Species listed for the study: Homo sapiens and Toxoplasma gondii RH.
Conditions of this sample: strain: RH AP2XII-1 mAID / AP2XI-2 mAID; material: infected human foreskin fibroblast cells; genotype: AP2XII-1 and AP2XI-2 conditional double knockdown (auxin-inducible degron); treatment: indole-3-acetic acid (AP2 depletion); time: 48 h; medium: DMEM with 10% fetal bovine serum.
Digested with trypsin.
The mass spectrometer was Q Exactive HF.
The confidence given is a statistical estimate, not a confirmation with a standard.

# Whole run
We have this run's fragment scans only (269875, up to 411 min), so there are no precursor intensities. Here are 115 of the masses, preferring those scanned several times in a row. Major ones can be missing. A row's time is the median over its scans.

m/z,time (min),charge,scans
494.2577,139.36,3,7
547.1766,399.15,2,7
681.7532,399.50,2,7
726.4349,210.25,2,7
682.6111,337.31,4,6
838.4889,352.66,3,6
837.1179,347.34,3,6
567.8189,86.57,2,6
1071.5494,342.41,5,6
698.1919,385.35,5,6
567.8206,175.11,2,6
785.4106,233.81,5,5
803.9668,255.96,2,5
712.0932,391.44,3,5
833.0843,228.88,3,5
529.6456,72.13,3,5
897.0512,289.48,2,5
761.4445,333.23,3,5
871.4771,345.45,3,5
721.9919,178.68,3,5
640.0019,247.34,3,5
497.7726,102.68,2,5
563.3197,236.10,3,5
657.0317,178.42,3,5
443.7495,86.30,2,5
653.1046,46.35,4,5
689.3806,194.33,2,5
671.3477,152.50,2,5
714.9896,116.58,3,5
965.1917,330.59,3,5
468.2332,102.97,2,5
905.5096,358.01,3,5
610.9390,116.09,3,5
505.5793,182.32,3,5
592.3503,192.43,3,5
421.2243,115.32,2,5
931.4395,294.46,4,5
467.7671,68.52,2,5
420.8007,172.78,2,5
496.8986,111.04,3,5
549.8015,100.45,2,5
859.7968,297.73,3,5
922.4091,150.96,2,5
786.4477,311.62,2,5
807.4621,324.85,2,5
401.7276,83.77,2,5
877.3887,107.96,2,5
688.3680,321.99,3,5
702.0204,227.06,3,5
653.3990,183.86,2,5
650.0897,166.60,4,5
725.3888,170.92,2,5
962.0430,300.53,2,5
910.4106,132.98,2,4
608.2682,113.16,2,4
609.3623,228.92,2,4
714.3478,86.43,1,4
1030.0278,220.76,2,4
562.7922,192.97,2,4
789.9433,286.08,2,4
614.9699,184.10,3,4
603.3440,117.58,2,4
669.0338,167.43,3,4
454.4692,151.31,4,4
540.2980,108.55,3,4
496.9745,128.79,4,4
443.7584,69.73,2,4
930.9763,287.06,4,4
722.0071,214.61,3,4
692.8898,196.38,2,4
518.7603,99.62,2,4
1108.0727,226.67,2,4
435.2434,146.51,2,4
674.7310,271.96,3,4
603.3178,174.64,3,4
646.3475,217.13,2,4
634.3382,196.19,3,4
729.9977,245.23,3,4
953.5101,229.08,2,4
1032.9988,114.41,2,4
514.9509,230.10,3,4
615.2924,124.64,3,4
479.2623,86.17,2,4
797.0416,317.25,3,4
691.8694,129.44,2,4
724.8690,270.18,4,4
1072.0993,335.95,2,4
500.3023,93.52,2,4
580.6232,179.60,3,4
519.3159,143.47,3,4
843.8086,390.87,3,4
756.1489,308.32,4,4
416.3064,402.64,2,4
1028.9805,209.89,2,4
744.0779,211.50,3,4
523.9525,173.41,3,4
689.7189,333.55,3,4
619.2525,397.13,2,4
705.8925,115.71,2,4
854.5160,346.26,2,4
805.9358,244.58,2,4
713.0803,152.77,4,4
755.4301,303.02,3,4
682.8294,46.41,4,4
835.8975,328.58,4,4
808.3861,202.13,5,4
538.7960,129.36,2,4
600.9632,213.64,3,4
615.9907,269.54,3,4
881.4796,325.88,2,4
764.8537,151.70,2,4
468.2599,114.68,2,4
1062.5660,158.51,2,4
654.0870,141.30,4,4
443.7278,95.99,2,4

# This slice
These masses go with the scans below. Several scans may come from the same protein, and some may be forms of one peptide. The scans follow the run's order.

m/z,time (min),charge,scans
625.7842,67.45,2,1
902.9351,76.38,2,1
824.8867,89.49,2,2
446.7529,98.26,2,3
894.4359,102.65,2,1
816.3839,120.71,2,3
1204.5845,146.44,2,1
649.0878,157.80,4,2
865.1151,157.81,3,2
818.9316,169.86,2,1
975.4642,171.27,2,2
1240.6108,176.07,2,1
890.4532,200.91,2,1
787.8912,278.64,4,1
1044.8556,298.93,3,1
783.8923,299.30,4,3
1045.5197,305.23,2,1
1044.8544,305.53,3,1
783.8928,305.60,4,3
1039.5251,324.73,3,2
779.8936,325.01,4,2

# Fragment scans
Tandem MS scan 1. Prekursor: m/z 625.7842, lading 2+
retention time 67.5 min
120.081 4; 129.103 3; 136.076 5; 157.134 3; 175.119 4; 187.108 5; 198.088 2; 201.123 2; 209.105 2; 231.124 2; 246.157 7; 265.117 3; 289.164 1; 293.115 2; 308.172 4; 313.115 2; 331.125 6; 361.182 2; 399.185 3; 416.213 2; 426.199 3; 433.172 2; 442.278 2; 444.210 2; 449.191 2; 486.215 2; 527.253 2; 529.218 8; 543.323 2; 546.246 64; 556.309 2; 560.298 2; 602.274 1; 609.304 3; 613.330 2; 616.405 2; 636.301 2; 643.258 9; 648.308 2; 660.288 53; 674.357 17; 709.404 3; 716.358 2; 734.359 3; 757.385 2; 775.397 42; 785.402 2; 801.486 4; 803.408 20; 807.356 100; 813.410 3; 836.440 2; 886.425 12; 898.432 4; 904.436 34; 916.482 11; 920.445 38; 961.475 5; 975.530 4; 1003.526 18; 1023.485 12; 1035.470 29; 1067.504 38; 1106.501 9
Putative peptide: GSADLFNPC[Carbamidomethyl]GGR (confidence 99%)
Peak annotations: 120.08 (imm. F); 175.12 (y1); 198.09 (b3-H2O); 289.16 (y3); 313.12 (b4-H2O); 331.13 (b4); 416.21 (a5); 426.20 (b5-H2O); 444.21 (b5); 449.19 (y4); 529.22 (y5-NH3); 546.25 (y5); 643.26 (y6-NH3); 660.29 (y6); 807.36 (y7); 920.45 (y8); 1035.47 (y9); 1106.50 (y10)

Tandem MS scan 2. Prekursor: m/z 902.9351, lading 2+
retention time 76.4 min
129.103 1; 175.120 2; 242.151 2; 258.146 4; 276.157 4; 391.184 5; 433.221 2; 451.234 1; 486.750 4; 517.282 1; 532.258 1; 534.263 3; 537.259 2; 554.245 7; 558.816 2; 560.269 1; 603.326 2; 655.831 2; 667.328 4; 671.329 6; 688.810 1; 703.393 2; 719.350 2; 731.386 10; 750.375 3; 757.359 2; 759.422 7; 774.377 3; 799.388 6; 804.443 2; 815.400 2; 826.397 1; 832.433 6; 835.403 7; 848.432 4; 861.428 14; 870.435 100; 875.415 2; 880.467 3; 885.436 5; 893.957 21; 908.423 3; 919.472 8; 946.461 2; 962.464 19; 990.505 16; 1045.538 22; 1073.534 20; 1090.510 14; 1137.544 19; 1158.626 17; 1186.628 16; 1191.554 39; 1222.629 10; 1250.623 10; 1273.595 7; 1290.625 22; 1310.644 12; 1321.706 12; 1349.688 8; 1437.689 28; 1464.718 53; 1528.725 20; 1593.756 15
Putative peptide: RFEGLQTSAM[Oxidation]LYDEK as its M+1 isotope (confidence 99%)
Peak annotations: 129.10 (y1-H2O); 258.15 (y2-H2O); 276.16 (y2); 391.18 (y3); 433.22 (b3); 451.23 (b8-H2O++); 486.75 (b9-H2O++); 554.25 (y4); 560.27 (b10-H2O++); 603.33 (b5); 667.33 (y5); 703.39 (a6); 731.39 (b6); 804.44 (a7); 815.40 (b7-NH3); 832.43 (b7); 870.44 (parent-CH4SO++); 919.47 (b8); 990.51 (b9); 1073.53 (b10-CH4SO); 1137.54 (b10); 1186.63 (b11-CH4SO); 1222.63 (a11); 1250.62 (b11); 1349.69 (b12-CH4SO); 1464.72 (b13-CH4SO); 1528.73 (b13); 1593.76 (b14-CH4SO)

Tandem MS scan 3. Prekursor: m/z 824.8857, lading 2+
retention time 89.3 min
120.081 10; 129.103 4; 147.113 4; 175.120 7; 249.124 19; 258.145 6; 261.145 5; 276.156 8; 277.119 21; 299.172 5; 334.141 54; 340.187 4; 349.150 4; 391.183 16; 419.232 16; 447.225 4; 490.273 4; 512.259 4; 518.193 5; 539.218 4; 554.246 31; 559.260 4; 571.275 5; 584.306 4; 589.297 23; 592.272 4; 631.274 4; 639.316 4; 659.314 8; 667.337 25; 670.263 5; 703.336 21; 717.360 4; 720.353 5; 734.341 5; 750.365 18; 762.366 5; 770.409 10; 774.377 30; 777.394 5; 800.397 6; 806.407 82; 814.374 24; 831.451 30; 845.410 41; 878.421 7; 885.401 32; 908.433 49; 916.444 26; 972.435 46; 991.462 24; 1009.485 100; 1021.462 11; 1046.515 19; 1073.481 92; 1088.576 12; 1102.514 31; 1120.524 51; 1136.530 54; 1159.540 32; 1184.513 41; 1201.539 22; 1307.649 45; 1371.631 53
Putative peptide: FEGLQTSAM[Oxidation]LYDEK as its M+1 isotope (confidence 99%)
Peak annotations: 120.08 (imm. F); 129.10 (y1-H2O); 147.11 (y1); 249.12 (a2); 258.15 (y2-H2O); 276.16 (y2); 277.12 (b2); 299.17 (internal-GLQ); 334.14 (b3); 391.18 (y3); 419.23 (a4); 447.23 (b4); 539.22 (internal-M[Oxidation]LYD); 554.25 (y4); 592.27 (y10-H2O++); 667.34 (y5); 750.37 (y6-CH4SO); 814.37 (y6); 885.40 (y7); 908.43 (y8-CH4SO); 972.44 (y8); 1009.49 (y9-CH4SO); 1073.48 (y9); 1184.51 (y10-NH3); 1201.54 (y10); 1307.65 (y12-CH4SO)

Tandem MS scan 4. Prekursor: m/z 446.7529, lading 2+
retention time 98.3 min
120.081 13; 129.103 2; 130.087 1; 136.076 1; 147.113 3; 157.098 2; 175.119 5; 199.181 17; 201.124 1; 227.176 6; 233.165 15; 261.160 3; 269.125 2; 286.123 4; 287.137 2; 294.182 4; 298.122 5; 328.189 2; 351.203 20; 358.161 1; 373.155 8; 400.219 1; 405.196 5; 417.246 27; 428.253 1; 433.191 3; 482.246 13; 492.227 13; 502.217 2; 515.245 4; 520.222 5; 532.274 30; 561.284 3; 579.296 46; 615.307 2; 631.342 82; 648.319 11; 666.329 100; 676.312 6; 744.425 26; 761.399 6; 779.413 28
Putative peptide: LLSPMGFK (confidence 99%)
Peak annotations: 120.08 (imm. F); 129.10 (y1-H2O); 130.09 (y1-NH3); 147.11 (y1); 199.18 (a2); 201.12 (internal-LS); 227.18 (b2); 286.12 (internal-PMG); 294.18 (y2); 351.20 (y3); 373.16 (internal-SPMG); 433.19 (internal-PMGF); 482.25 (y4); 579.30 (y5); 648.32 (y6-H2O); 666.33 (y6); 761.40 (y7-H2O); 779.41 (y7)

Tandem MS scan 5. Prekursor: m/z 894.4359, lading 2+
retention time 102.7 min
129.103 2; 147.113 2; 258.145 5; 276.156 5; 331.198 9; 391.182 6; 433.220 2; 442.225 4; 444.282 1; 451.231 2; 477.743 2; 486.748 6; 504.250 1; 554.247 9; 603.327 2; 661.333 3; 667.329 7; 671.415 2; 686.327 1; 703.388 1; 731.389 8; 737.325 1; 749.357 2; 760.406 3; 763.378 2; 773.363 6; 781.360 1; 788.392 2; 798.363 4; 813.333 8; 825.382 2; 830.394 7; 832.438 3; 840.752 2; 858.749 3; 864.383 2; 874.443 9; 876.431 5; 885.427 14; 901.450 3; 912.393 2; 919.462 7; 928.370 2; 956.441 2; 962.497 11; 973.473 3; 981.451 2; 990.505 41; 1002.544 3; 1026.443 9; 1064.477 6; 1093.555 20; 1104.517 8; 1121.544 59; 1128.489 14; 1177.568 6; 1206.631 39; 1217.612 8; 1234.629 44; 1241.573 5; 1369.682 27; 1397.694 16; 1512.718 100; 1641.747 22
Putative peptide: RFEGLQTSAMLYDEK (confidence 99%)
Peak annotations: 129.10 (y1-H2O); 147.11 (y1); 258.15 (y2-H2O); 276.16 (y2); 391.18 (y3); 433.22 (b3); 451.23 (b8-H2O++); 486.75 (b9-H2O++); 554.25 (y4); 603.33 (b5); 667.33 (y5); 703.39 (a6); 731.39 (b6); 798.36 (y6); 832.44 (b7); 885.43 (parent-H2O++); 901.45 (b8-H2O); 919.46 (b8); 956.44 (y8); 973.47 (b9-NH3); 990.51 (b9); 1093.56 (a10); 1104.52 (b10-NH3); 1121.54 (b10); 1206.63 (a11); 1217.61 (b11-NH3); 1234.63 (b11); 1397.69 (b12); 1512.72 (b13); 1641.75 (b14)

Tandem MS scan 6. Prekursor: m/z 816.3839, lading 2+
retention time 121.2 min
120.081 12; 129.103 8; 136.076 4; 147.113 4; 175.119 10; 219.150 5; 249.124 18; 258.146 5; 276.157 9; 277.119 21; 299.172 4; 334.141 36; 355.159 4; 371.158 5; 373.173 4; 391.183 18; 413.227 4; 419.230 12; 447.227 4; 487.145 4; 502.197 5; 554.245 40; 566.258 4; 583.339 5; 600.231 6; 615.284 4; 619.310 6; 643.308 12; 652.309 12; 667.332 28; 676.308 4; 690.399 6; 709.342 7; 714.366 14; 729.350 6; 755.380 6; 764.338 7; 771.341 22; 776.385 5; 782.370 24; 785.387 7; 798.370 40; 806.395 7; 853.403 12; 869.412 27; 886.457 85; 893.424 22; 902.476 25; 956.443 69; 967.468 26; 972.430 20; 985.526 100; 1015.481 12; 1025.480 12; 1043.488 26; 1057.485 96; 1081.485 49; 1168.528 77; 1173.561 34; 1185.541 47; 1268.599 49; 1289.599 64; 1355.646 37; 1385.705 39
Compared with scan 5, the neutral mass is about 156.10 Da lighter. Shared peaks include scan 5's y1, y2, y3, y4, y5, y6 and y8. Moved by the same mass: scan 5's b3 to 277.12 (b2 here), b5 to 447.23 (b4 here).
Putative peptide: FEGLQTSAMLYDEK (confidence 99%)
Peak annotations: 120.08 (imm. F); 129.10 (y1-H2O); 136.08 (imm. Y); 147.11 (y1); 249.12 (a2); 258.15 (y2-H2O); 276.16 (y2); 277.12 (b2); 299.17 (internal-GLQ); 334.14 (b3); 373.17 (y3-H2O); 391.18 (y3); 419.23 (a4); 447.23 (b4); 554.25 (y4); 667.33 (y5); 798.37 (y6); 869.41 (y7); 956.44 (y8); 1057.49 (y9); 1168.53 (y10-NH3); 1185.54 (y10); 1355.65 (y12)

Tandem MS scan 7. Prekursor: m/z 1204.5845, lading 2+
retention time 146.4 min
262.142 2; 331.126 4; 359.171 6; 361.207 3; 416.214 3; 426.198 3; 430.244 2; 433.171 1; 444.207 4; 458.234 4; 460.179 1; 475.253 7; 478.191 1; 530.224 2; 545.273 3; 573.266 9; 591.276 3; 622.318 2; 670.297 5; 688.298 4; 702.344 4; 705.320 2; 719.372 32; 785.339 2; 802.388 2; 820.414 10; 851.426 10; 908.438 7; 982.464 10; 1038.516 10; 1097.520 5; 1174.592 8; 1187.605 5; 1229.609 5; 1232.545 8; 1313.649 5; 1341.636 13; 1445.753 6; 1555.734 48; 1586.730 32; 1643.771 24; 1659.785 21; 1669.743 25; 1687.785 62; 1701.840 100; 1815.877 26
Putative peptide: GSADLFNPC[Carbamidomethyl]GGRPASVTPFNVDK as its M+2 isotope (confidence 99%)
Peak annotations: 262.14 (y2); 331.13 (b4); 359.17 (internal-FNP); 361.21 (y3); 416.21 (a5); 426.20 (b5-H2O); 444.21 (b5); 475.25 (y4); 573.27 (b6-H2O); 591.28 (b6); 622.32 (y5); 688.30 (b7-NH3); 702.34 (y6-NH3); 705.32 (b7); 719.37 (y6); 785.34 (b8-NH3); 820.41 (y7); 851.43 (y16++); 908.44 (y17++); 1038.52 (y19++); 1174.59 (y11); 1232.55 (b12); 1586.73 (b16); 1659.79 (a17); 1687.79 (b17); 1701.84 (y16); 1815.88 (y17)

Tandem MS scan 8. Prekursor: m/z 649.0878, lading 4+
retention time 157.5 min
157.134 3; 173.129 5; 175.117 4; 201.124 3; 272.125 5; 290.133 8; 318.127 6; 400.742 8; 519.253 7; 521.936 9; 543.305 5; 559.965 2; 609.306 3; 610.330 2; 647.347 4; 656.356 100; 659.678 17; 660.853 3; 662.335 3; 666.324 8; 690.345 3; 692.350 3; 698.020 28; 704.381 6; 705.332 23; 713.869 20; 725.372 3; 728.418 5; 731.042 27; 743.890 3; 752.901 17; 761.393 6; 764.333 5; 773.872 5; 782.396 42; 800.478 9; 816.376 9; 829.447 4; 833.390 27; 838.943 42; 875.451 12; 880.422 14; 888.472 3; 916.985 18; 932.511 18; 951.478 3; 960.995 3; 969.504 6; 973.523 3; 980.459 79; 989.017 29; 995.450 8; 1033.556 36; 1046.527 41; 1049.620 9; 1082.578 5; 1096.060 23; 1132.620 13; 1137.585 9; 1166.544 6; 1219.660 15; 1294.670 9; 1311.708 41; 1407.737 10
Putative peptide: TTSIVDGSGVLHDPEGLDINELRR (confidence 99%)
Peak annotations: 173.13 (internal-SI-CO); 175.12 (y1); 201.12 (internal-SI); 272.13 (b3-H2O); 290.13 (b3); 400.74 (y6++); 521.94 (y13+++); 543.31 (y9++); 647.35 (y11-H2O++); 656.36 (y11++); 659.68 (y18+++); 690.35 (b14++); 698.02 (y19+++); 713.87 (y12++); 731.04 (y20+++); 782.40 (y13++); 800.48 (y6); 838.94 (y14++); 888.47 (y15++); 916.99 (y16++); 989.02 (y18++); 1046.53 (y19++); 1096.06 (y20++); 1294.67 (y11-NH3); 1311.71 (y11)
Probably co-isolated: MWFQWSEQR, 2+, precursor 649.30. Ions: 318.13 (b2); 519.25 (y4); 705.33 (y5); 833.39 (y6); 980.46 (y7); 1166.54 (y8)

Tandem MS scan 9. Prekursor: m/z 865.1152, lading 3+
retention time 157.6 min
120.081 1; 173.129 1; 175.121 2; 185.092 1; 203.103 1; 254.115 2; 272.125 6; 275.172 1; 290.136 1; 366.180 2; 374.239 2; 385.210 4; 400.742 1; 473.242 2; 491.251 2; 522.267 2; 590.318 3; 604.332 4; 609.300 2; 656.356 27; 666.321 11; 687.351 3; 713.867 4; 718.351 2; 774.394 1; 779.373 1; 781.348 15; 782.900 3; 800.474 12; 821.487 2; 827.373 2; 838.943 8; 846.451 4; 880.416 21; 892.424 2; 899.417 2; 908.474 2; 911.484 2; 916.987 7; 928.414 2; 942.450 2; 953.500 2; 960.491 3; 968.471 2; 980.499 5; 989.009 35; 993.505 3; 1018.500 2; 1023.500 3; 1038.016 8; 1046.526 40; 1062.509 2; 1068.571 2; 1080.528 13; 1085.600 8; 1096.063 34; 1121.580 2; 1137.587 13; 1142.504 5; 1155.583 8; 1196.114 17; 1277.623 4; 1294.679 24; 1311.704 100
The same neutral mass as scan 8, in a different charge state and at about the same time. The peaks in common include scan 8's y11, y11++, y12++, y14++, y16++, y18++, y19++ and y20++.
Putative peptide: TTSIVDGSGVLHDPEGLDINELRR (confidence 99%)
Peak annotations: 175.12 (y1); 185.09 (b2-H2O); 203.10 (b2); 272.13 (b3-H2O); 290.14 (b3); 366.18 (internal-LHD); 385.21 (b4-H2O); 400.74 (y6++); 656.36 (y11++); 713.87 (y12++); 800.47 (y6); 838.94 (y14++); 908.47 (y16-NH3++); 916.99 (y16++); 960.49 (y17++); 980.50 (y18-NH3++); 989.01 (y18++); 1038.02 (y19-NH3++); 1046.53 (y19++); 1068.57 (y9-NH3); 1085.60 (y9); 1096.06 (y20++); 1196.11 (y22++); 1294.68 (y11-NH3); 1311.70 (y11)

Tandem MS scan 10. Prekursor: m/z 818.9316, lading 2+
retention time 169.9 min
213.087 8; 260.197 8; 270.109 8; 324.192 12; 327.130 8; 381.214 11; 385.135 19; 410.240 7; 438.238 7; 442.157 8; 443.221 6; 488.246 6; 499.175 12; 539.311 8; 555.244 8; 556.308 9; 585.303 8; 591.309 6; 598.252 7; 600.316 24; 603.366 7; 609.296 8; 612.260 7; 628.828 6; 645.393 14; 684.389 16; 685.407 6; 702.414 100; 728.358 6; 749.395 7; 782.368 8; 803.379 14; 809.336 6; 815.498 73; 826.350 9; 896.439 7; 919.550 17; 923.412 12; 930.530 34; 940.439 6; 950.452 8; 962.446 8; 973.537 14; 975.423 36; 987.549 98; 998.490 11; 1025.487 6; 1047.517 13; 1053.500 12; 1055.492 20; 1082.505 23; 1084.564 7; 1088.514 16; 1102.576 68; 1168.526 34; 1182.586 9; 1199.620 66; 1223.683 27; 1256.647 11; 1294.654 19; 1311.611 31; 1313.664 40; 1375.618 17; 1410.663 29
Putative peptide: [Gln->pyro-Glu]-QLVGGPDGDLGSNALLK (confidence 99%)
Peak annotations: 213.09 (internal-PD); 260.20 (y2); 270.11 (internal-GPD); 324.19 (b3); 327.13 (internal-GGPD); 381.21 (b4); 385.14 (internal-PDGD); 410.24 (a5); 438.24 (b5); 555.24 (internal-PDGDLG); 591.31 (y12-H2O++); 600.32 (y12++); 628.83 (y13++); 645.39 (y6); 702.41 (y7); 815.50 (y8); 930.53 (y9); 987.55 (y10); 1084.56 (y11-H2O); 1102.58 (y11); 1199.62 (y12); 1256.65 (y13); 1313.66 (y14)

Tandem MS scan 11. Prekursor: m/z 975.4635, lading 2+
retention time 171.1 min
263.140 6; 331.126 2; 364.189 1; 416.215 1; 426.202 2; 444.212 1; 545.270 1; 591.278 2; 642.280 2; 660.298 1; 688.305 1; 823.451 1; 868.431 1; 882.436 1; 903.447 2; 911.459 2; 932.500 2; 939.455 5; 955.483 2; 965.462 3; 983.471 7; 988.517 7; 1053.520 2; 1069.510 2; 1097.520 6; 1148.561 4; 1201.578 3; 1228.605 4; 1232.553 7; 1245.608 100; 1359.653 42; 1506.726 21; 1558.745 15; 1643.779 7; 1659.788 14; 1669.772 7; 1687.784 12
Compared with scan 1, this peptide measures about 699.36 Da heavier. The peaks in common include scan 1's b4 and b5. Moved by the same mass: scan 1's y3 to 988.52 (y10 here), y4 to 1148.56 (y11 here), y5 to 1245.61 (y12 here), y6 to 1359.65 (y13 here), y7 to 1506.73 (y14 here).
Putative peptide: GSADLFNPC[Carbamidomethyl]GGRPASVTPF (confidence 99%)
Peak annotations: 263.14 (y2); 331.13 (b4); 364.19 (y3); 416.22 (a5); 426.20 (b5-H2O); 444.21 (b5); 591.28 (b6); 688.31 (b7-NH3); 903.45 (y17++); 988.52 (y10); 1148.56 (y11); 1232.55 (b12); 1245.61 (y12); 1359.65 (y13); 1506.73 (y14); 1659.79 (a17); 1669.77 (b17-H2O); 1687.78 (b17)

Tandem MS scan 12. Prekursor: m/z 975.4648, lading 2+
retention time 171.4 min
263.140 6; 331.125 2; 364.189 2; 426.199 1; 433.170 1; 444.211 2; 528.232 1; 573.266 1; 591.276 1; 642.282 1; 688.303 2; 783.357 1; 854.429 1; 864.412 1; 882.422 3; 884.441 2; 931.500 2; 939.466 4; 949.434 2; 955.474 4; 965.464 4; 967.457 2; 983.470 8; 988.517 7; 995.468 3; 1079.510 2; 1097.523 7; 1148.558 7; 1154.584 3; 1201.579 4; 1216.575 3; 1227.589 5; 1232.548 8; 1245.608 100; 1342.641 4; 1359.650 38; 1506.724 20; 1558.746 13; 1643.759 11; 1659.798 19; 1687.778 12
The same precursor as scan 11 and at about the same time. The peaks in common include that scan's b17, y2, y3, y10, y11, y12, y13 and y14.
Putative peptide: GSADLFNPC[Carbamidomethyl]GGRPASVTPF (confidence 99%)
Peak annotations: 263.14 (y2); 331.13 (b4); 364.19 (y3); 426.20 (b5-H2O); 444.21 (b5); 528.23 (internal-PC[Carbamidomethyl]GGR); 573.27 (b6-H2O); 591.28 (b6); 688.30 (b7-NH3); 931.50 (y9); 988.52 (y10); 1148.56 (y11); 1227.59 (y12-H2O); 1232.55 (b12); 1245.61 (y12); 1342.64 (y13-NH3); 1359.65 (y13); 1506.72 (y14); 1659.80 (a17); 1687.78 (b17)

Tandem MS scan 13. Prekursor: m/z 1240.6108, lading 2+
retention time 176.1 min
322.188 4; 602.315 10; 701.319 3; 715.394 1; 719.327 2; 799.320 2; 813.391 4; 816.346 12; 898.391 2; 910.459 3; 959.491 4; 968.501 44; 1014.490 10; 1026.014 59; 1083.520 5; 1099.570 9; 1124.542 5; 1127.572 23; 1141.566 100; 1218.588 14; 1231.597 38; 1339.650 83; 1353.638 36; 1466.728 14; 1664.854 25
Putative peptide: VSQDDRDVVLPDGTAVASGFEFR (confidence 90%)
Peak annotations: 322.19 (y2); 701.32 (b6); 799.32 (b7-NH3); 813.39 (y7); 816.35 (b7); 898.39 (b8-NH3); 959.49 (y18-H2O++); 968.50 (y18++); 1014.49 (b9); 1026.01 (y19++); 1083.52 (y20++); 1099.57 (a10); 1124.54 (y11-NH3); 1127.57 (b10); 1141.57 (y11); 1231.60 (parent-H2O++); 1339.65 (b12); 1353.64 (y13); 1466.73 (y14); 1664.85 (y16)

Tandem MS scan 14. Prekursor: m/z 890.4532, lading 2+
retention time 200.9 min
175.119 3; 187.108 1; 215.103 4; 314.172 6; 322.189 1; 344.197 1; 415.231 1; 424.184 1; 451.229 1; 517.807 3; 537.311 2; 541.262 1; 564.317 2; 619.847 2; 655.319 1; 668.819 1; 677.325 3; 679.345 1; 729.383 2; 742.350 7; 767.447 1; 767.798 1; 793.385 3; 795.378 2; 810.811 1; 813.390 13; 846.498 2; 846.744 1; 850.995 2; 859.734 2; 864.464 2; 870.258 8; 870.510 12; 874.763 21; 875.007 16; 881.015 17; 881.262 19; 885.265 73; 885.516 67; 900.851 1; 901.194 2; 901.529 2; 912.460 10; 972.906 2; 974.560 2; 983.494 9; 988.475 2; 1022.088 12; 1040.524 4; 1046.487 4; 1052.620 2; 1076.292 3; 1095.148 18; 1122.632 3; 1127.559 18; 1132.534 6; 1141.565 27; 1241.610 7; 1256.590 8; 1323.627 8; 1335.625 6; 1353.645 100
Against scan 13, this peptide measures about 700.32 Da lighter. Recurring here: that scan's y2, y7, y11 and y13. Shifted by that mass: scan 13's b9 to 314.17 (b3 here).
Putative peptide: DVVLPDGTAVASGFEFR (confidence 98%)
Peak annotations: 175.12 (y1); 187.11 (a2); 215.10 (b2); 314.17 (b3); 322.19 (y2); 424.18 (internal-FEF); 451.23 (y3); 541.26 (internal-PDGTAV); 655.32 (y5); 668.82 (y13-NH3++); 677.33 (y13++); 742.35 (y6); 795.38 (y7-H2O); 813.39 (y7); 912.46 (y8); 983.49 (y9); 1141.57 (y11); 1256.59 (y12); 1335.63 (y13-H2O); 1353.65 (y13)

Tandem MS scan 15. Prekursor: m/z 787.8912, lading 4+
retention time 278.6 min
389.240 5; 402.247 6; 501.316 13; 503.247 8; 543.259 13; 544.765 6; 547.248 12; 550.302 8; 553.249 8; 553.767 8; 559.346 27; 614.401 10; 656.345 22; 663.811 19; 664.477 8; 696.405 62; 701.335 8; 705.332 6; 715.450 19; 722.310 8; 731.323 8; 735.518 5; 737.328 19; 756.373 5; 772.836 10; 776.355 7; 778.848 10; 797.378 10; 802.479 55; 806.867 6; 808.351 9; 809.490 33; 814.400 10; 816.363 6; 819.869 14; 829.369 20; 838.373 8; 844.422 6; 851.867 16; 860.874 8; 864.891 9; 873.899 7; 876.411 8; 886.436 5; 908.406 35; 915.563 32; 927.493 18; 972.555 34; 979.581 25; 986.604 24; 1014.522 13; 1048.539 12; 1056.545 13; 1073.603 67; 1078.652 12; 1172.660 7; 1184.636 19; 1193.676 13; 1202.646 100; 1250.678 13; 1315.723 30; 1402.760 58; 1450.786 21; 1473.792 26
Putative peptide: LPAM[Oxidation]GGIPHDTYGM[Oxidation]TTASIETYIHGILEK (confidence 99%)
Peak annotations: 389.24 (y3); 503.25 (b10++); 543.26 (b6); 544.77 (b11-H2O++); 553.77 (b11++); 559.35 (y5); 656.35 (b7); 663.81 (b13++); 696.41 (y6); 737.33 (b14++); 778.85 (b15-H2O++); 809.49 (y7); 829.37 (b16-H2O++); 838.37 (b16++); 864.89 (b17-H2O++); 873.90 (b17++); 908.41 (b18-H2O++); 972.56 (y8); 1073.60 (y9); 1184.64 (y10-H2O); 1202.65 (y10); 1315.72 (y11); 1402.76 (y12); 1473.79 (y13)

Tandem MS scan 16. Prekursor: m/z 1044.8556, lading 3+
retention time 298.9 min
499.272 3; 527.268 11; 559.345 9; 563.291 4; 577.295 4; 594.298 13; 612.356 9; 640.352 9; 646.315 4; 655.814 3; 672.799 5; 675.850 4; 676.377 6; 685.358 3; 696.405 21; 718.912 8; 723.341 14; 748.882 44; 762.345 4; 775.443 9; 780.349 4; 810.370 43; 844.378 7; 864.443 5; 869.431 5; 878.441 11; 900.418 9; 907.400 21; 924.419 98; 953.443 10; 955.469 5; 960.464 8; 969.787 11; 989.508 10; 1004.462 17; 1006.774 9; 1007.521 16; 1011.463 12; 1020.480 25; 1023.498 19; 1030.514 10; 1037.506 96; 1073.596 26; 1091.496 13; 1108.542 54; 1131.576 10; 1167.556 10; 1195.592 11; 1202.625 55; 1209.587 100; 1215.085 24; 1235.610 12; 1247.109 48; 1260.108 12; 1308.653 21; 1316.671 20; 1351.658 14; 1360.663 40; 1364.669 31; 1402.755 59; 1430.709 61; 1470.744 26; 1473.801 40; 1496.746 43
Relative to scan 15, this peptide measures about 15.99 Da lighter. The peaks in common include scan 15's y5, y6, y9, y10, y12 and y13. Shifted by that mass, divided by the ion's charge: scan 15's b6 to 527.27, b7 to 640.35, b13++ to 655.81.
Putative peptide: LPAMGGIPHDTYGM[Oxidation]TTASIETYIHGILEK (confidence 90%)
Peak annotations: 499.27 (a6); 527.27 (b6); 559.35 (y5); 612.36 (a7); 640.35 (b7); 655.81 (b13++); 696.41 (y6); 900.42 (b18-H2O++); 1073.60 (y9); 1202.63 (y10); 1235.61 (b12-H2O); 1247.11 (y22++); 1351.66 (y25-H2O++); 1360.66 (y25++); 1402.76 (y12); 1473.80 (y13)

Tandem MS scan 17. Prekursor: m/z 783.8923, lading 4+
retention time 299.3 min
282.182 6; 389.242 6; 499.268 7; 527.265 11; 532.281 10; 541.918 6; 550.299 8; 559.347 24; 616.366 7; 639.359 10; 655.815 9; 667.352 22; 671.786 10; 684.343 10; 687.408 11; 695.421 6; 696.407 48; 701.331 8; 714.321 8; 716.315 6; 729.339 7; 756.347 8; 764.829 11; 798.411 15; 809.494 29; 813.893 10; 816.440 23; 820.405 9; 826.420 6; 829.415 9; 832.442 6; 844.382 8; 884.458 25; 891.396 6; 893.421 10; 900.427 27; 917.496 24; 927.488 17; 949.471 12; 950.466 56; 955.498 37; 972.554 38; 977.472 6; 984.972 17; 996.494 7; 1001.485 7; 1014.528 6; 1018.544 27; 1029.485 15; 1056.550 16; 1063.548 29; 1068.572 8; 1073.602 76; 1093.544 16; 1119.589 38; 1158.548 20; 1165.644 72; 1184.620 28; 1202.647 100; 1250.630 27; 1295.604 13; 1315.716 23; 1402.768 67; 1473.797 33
The same neutral mass as scan 16, at another charge and at about the same time. Shared peaks include that scan's b6, b13++, y5, y6, y9, y10, y12 and y13.
Putative peptide: LPAMGGIPHDTYGM[Oxidation]TTASIETYIHGILEK (confidence 98%)
Peak annotations: 282.18 (b3); 389.24 (y3); 499.27 (a6); 527.27 (b6); 559.35 (y5); 655.82 (b13++); 696.41 (y6); 729.34 (b14++); 809.49 (y7); 972.55 (y8); 1073.60 (y9); 1202.65 (y10); 1315.72 (y11); 1402.77 (y12); 1473.80 (y13)

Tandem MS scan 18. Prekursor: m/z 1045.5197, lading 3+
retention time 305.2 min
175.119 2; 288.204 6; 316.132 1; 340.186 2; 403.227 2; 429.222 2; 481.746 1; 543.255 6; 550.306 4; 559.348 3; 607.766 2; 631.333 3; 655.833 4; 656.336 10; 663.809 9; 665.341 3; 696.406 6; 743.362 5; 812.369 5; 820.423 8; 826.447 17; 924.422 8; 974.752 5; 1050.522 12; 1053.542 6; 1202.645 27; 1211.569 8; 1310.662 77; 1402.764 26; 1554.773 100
Putative peptide: LPAM[Oxidation]GGIPHDTYGMTTASIETYIHGILEK as its M+2 isotope (confidence 85%) / something unlisted (confidence 15%)
Peak annotations: 316.13 (internal-PAM[Oxidation]); 340.19 (y6-NH3++); 429.22 (b4); 543.26 (b6); 559.35 (y5); 656.34 (b7); 663.81 (b13++); 696.41 (y6); 1202.65 (y10); 1402.76 (y12)

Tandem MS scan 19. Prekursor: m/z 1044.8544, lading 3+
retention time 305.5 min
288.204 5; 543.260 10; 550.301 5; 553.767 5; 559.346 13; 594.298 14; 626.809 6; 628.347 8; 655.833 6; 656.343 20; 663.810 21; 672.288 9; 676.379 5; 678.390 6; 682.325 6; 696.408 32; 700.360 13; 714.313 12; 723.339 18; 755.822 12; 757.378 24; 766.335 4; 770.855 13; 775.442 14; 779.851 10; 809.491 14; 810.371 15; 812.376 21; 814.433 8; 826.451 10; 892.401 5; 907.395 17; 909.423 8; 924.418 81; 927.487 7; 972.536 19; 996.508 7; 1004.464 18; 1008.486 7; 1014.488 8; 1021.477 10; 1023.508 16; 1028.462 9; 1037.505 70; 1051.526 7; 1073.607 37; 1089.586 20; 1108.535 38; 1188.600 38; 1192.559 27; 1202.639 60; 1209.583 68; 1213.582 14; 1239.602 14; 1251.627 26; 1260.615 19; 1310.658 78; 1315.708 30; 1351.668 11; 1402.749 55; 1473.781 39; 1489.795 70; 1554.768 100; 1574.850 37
The same neutral mass as scan 17, at another charge, but 6 min later. A modification may sit on another residue here, which would move the fragments between the two sites. The peaks in common include that scan's y6, y7, y8, y9, y10, y11, y12 and y13.
Putative peptide: LPAM[Oxidation]GGIPHDTYGMTTASIETYIHGILEK (confidence 99%)
Peak annotations: 543.26 (b6); 553.77 (b11++); 559.35 (y5); 628.35 (a7); 656.34 (b7); 663.81 (b13++); 678.39 (y6-H2O); 696.41 (y6); 770.86 (b15-H2O++); 779.85 (b15++); 809.49 (y7); 826.45 (b9-CH4SO); 909.42 (b18++); 972.54 (y8); 1021.48 (b20-H2O++); 1073.61 (y9); 1202.64 (y10); 1315.71 (y11); 1402.75 (y12); 1473.78 (y13); 1574.85 (y14)

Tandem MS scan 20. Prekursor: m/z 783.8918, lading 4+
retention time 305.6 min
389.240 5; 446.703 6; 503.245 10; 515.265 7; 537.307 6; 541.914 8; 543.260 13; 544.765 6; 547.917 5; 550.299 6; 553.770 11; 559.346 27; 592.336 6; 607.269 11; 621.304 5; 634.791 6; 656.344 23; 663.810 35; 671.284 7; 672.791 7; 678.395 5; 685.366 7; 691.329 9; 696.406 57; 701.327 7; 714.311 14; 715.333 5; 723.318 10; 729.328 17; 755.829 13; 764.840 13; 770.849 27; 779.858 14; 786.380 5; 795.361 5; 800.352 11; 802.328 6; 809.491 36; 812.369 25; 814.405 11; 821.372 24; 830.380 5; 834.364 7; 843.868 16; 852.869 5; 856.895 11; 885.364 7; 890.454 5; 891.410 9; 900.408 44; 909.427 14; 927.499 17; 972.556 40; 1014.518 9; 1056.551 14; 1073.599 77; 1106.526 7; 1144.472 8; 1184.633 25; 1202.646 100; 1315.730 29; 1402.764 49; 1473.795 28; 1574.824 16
Same precursor as scan 17, but 6 min later. A modification may sit on another residue here, which would move the fragments between the two sites. The peaks in common include scan 17's y6, y7, y8, y9, y10, y11, y12 and y13.
Putative peptide: LPAM[Oxidation]GGIPHDTYGMTTASIETYIHGILEK (confidence 98%)
Peak annotations: 389.24 (y3); 503.25 (b10++); 515.27 (a6); 537.31 (y9++); 543.26 (b6); 544.77 (b11-H2O++); 553.77 (b11++); 559.35 (y5); 656.34 (b7); 663.81 (b13++); 671.28 (internal-PHDTYG); 678.40 (y6-H2O); 696.41 (y6); 729.33 (b14++); 770.85 (b15-H2O++); 779.86 (b15++); 809.49 (y7); 821.37 (b16-H2O++); 830.38 (b16++); 856.90 (b17-H2O++); 890.45 (b9); 900.41 (b18-H2O++); 972.56 (y8); 1073.60 (y9); 1106.53 (b11); 1184.63 (y10-H2O); 1202.65 (y10); 1315.73 (y11); 1402.76 (y12); 1473.80 (y13)

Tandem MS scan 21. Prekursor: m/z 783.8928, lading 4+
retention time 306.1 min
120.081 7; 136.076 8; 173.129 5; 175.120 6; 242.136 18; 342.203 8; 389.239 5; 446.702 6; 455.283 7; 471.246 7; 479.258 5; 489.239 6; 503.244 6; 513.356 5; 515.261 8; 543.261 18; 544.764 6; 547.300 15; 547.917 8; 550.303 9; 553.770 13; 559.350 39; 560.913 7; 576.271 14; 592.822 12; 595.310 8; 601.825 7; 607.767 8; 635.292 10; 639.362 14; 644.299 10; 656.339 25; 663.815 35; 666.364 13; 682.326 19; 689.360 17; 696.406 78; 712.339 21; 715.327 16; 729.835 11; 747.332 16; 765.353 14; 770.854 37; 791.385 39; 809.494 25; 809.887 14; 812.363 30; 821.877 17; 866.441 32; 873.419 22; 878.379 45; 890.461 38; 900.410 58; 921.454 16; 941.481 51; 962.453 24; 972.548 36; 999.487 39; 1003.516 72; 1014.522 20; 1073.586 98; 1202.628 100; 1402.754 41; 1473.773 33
Same neutral mass as scan 19, in a different charge state. The peaks in common include that scan's y5, y6, y7, y8, y9, y10, y12 and y13.
Putative peptide: LPAM[Oxidation]GGIPHDTYGMTTASIETYIHGILEK (confidence 99%)
Peak annotations: 136.08 (imm. Y); 389.24 (y3); 479.26 (b6-CH4SO); 503.24 (b10++); 515.26 (a6); 543.26 (b6); 544.76 (b11-H2O++); 553.77 (b11++); 559.35 (y5); 592.82 (y10-H2O++); 601.83 (y10++); 635.29 (b12++); 656.34 (b7); 663.82 (b13++); 696.41 (y6); 770.85 (b15-H2O++); 809.49 (y7); 890.46 (b9); 900.41 (b18-H2O++); 941.48 (b10-CH4SO); 972.55 (y8); 1073.59 (y9); 1202.63 (y10); 1402.75 (y12); 1473.77 (y13)

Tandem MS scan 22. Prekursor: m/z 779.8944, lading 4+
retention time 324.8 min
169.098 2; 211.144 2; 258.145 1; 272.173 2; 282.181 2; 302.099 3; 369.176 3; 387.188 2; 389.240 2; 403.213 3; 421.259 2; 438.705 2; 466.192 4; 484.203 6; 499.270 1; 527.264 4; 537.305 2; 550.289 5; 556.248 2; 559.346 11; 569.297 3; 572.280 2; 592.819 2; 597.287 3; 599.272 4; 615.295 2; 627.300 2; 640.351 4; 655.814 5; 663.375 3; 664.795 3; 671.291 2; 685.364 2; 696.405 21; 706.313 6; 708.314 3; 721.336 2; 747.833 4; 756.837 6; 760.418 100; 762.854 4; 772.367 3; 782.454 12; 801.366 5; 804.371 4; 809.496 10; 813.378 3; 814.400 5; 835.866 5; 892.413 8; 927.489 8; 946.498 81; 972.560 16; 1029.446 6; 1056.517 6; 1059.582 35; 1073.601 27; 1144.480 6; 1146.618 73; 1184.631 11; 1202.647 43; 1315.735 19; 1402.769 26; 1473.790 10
Compared with scan 20, the neutral mass is about 15.99 Da lighter. Recurring here: that scan's y7, y8, y9, y9++, y10, y11, y12 and y13. Moved by the same mass, divided by the ion's charge: that scan's b6 to 527.26, b7 to 640.35, b13++ to 655.81, b14++ to 721.34.
Putative peptide: LPAMGGIPHDTYGMTTASIETYIHGILEK (confidence 99%)
Peak annotations: 211.14 (b2); 258.15 (y2-H2O); 282.18 (b3); 389.24 (y3); 421.26 (internal-IHGI); 499.27 (a6); 527.26 (b6); 537.31 (y9++); 559.35 (y5); 592.82 (y10-H2O++); 627.30 (b12++); 640.35 (b7); 655.81 (b13++); 696.41 (y6); 721.34 (b14++); 762.85 (b15-H2O++); 809.50 (y7); 813.38 (b16-H2O++); 892.41 (b18-H2O++); 972.56 (y8); 1073.60 (y9); 1184.63 (y10-H2O); 1202.65 (y10); 1315.74 (y11); 1402.77 (y12); 1473.79 (y13)

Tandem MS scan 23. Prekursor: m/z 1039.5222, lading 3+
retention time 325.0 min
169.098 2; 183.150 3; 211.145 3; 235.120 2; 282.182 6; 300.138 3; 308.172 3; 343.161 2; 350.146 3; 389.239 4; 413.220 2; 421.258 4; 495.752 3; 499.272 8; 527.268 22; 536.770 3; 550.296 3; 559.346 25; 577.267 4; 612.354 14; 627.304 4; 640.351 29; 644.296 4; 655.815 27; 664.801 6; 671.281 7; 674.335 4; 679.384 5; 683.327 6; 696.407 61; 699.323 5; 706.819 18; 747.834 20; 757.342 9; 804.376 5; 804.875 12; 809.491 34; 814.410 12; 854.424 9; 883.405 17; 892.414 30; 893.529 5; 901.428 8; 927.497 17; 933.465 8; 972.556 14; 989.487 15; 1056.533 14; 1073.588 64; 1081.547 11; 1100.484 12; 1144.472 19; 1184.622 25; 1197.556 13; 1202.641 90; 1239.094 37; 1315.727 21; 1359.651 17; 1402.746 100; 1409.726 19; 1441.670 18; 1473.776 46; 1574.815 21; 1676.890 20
Same neutral mass as scan 22, at another charge and at about the same time. Recurring here: scan 22's y6, y7, y8, y9, y10, y11, y12 and y13.
Putative peptide: LPAMGGIPHDTYGMTTASIETYIHGILEK (confidence 99%)
Peak annotations: 169.10 (internal-PA); 183.15 (a2); 211.15 (b2); 235.12 (internal-PH); 282.18 (b3); 300.14 (internal-PAM); 308.17 (internal-IHG); 350.15 (internal-PHD); 389.24 (y3); 413.22 (b4); 421.26 (internal-IHGI); 499.27 (a6); 527.27 (b6); 536.77 (b11-H2O++); 559.35 (y5); 612.35 (a7); 627.30 (b12++); 640.35 (b7); 655.82 (b13++); 671.28 (internal-PHDTYG); 679.38 (y6-NH3); 696.41 (y6); 809.49 (y7); 892.41 (b18-H2O++); 901.43 (b18++); 972.56 (y8); 989.49 (b10); 1073.59 (y9); 1184.62 (y10-H2O); 1202.64 (y10); 1239.09 (y22++); 1315.73 (y11); 1402.75 (y12); 1441.67 (b14); 1473.78 (y13)

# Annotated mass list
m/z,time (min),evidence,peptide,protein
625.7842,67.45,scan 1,GSADLFNPC[Carbamidomethyl]GGR,Glutamate/leucine/phenylalanine/valine dehydrogenase family protein (A0A125YQU5)
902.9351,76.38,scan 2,RFEGLQTSAM[Oxidation]LYDEK as its M+1 isotope,Glutamate/leucine/phenylalanine/valine dehydrogenase family protein (A0A125YQU5)
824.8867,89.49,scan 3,FEGLQTSAM[Oxidation]LYDEK as its M+1 isotope,Glutamate/leucine/phenylalanine/valine dehydrogenase family protein (A0A125YQU5)
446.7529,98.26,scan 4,LLSPMGFK,Glutamate/leucine/phenylalanine/valine dehydrogenase family protein (A0A125YQU5)
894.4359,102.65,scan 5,RFEGLQTSAMLYDEK,Glutamate/leucine/phenylalanine/valine dehydrogenase family protein (A0A125YQU5)
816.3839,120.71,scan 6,FEGLQTSAMLYDEK,Glutamate/leucine/phenylalanine/valine dehydrogenase family protein (A0A125YQU5)
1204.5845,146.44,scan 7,GSADLFNPC[Carbamidomethyl]GGRPASVTPFNVDK as its M+2 isotope,Glutamate/leucine/phenylalanine/valine dehydrogenase family protein (A0A125YQU5)
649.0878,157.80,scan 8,TTSIVDGSGVLHDPEGLDINELRR,Glutamate/leucine/phenylalanine/valine dehydrogenase family protein (A0A125YQU5)
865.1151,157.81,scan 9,TTSIVDGSGVLHDPEGLDINELRR,Glutamate/leucine/phenylalanine/valine dehydrogenase family protein (A0A125YQU5)
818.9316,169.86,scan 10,[Gln->pyro-Glu]-QLVGGPDGDLGSNALLK,Glutamate/leucine/phenylalanine/valine dehydrogenase family protein (A0A125YQU5)
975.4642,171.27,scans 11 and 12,GSADLFNPC[Carbamidomethyl]GGRPASVTPF,Glutamate/leucine/phenylalanine/valine dehydrogenase family protein (A0A125YQU5)
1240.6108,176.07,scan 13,VSQDDRDVVLPDGTAVASGFEFR,Glutamate/leucine/phenylalanine/valine dehydrogenase family protein (A0A125YQU5)
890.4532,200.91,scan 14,DVVLPDGTAVASGFEFR,Glutamate/leucine/phenylalanine/valine dehydrogenase family protein (A0A125YQU5)
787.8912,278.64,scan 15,LPAM[Oxidation]GGIPHDTYGM[Oxidation]TTASIETYIHGILEK,Glutamate/leucine/phenylalanine/valine dehydrogenase family protein (A0A125YQU5)
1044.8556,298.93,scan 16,LPAMGGIPHDTYGM[Oxidation]TTASIETYIHGILEK,Glutamate/leucine/phenylalanine/valine dehydrogenase family protein (A0A125YQU5)
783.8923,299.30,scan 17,LPAMGGIPHDTYGM[Oxidation]TTASIETYIHGILEK,Glutamate/leucine/phenylalanine/valine dehydrogenase family protein (A0A125YQU5)
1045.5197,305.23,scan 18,LPAM[Oxidation]GGIPHDTYGMTTASIETYIHGILEK as its M+2 isotope,Glutamate/leucine/phenylalanine/valine dehydrogenase family protein (A0A125YQU5)
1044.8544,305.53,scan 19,LPAM[Oxidation]GGIPHDTYGMTTASIETYIHGILEK,Glutamate/leucine/phenylalanine/valine dehydrogenase family protein (A0A125YQU5)
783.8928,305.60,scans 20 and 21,LPAM[Oxidation]GGIPHDTYGMTTASIETYIHGILEK,Glutamate/leucine/phenylalanine/valine dehydrogenase family protein (A0A125YQU5)
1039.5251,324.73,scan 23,LPAMGGIPHDTYGMTTASIETYIHGILEK,Glutamate/leucine/phenylalanine/valine dehydrogenase family protein (A0A125YQU5)
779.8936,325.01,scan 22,LPAMGGIPHDTYGMTTASIETYIHGILEK,Glutamate/leucine/phenylalanine/valine dehydrogenase family protein (A0A125YQU5)

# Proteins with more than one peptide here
- Scans 1, 2, 3, 4, 5, 6, 7, 8, 9, 10, 11, 12, 13, 14, 15, 16, 17, 18, 19, 20, 21, 22 and 23: 11 peptides of Glutamate/leucine/phenylalanine/valine dehydrogenase family protein (TGVEG_249390, A0A125YQU5, Toxoplasma gondii). These scans cover residues 818-846, 857-873, 878-901, 906-951 and 960-982 of its 1206 residues.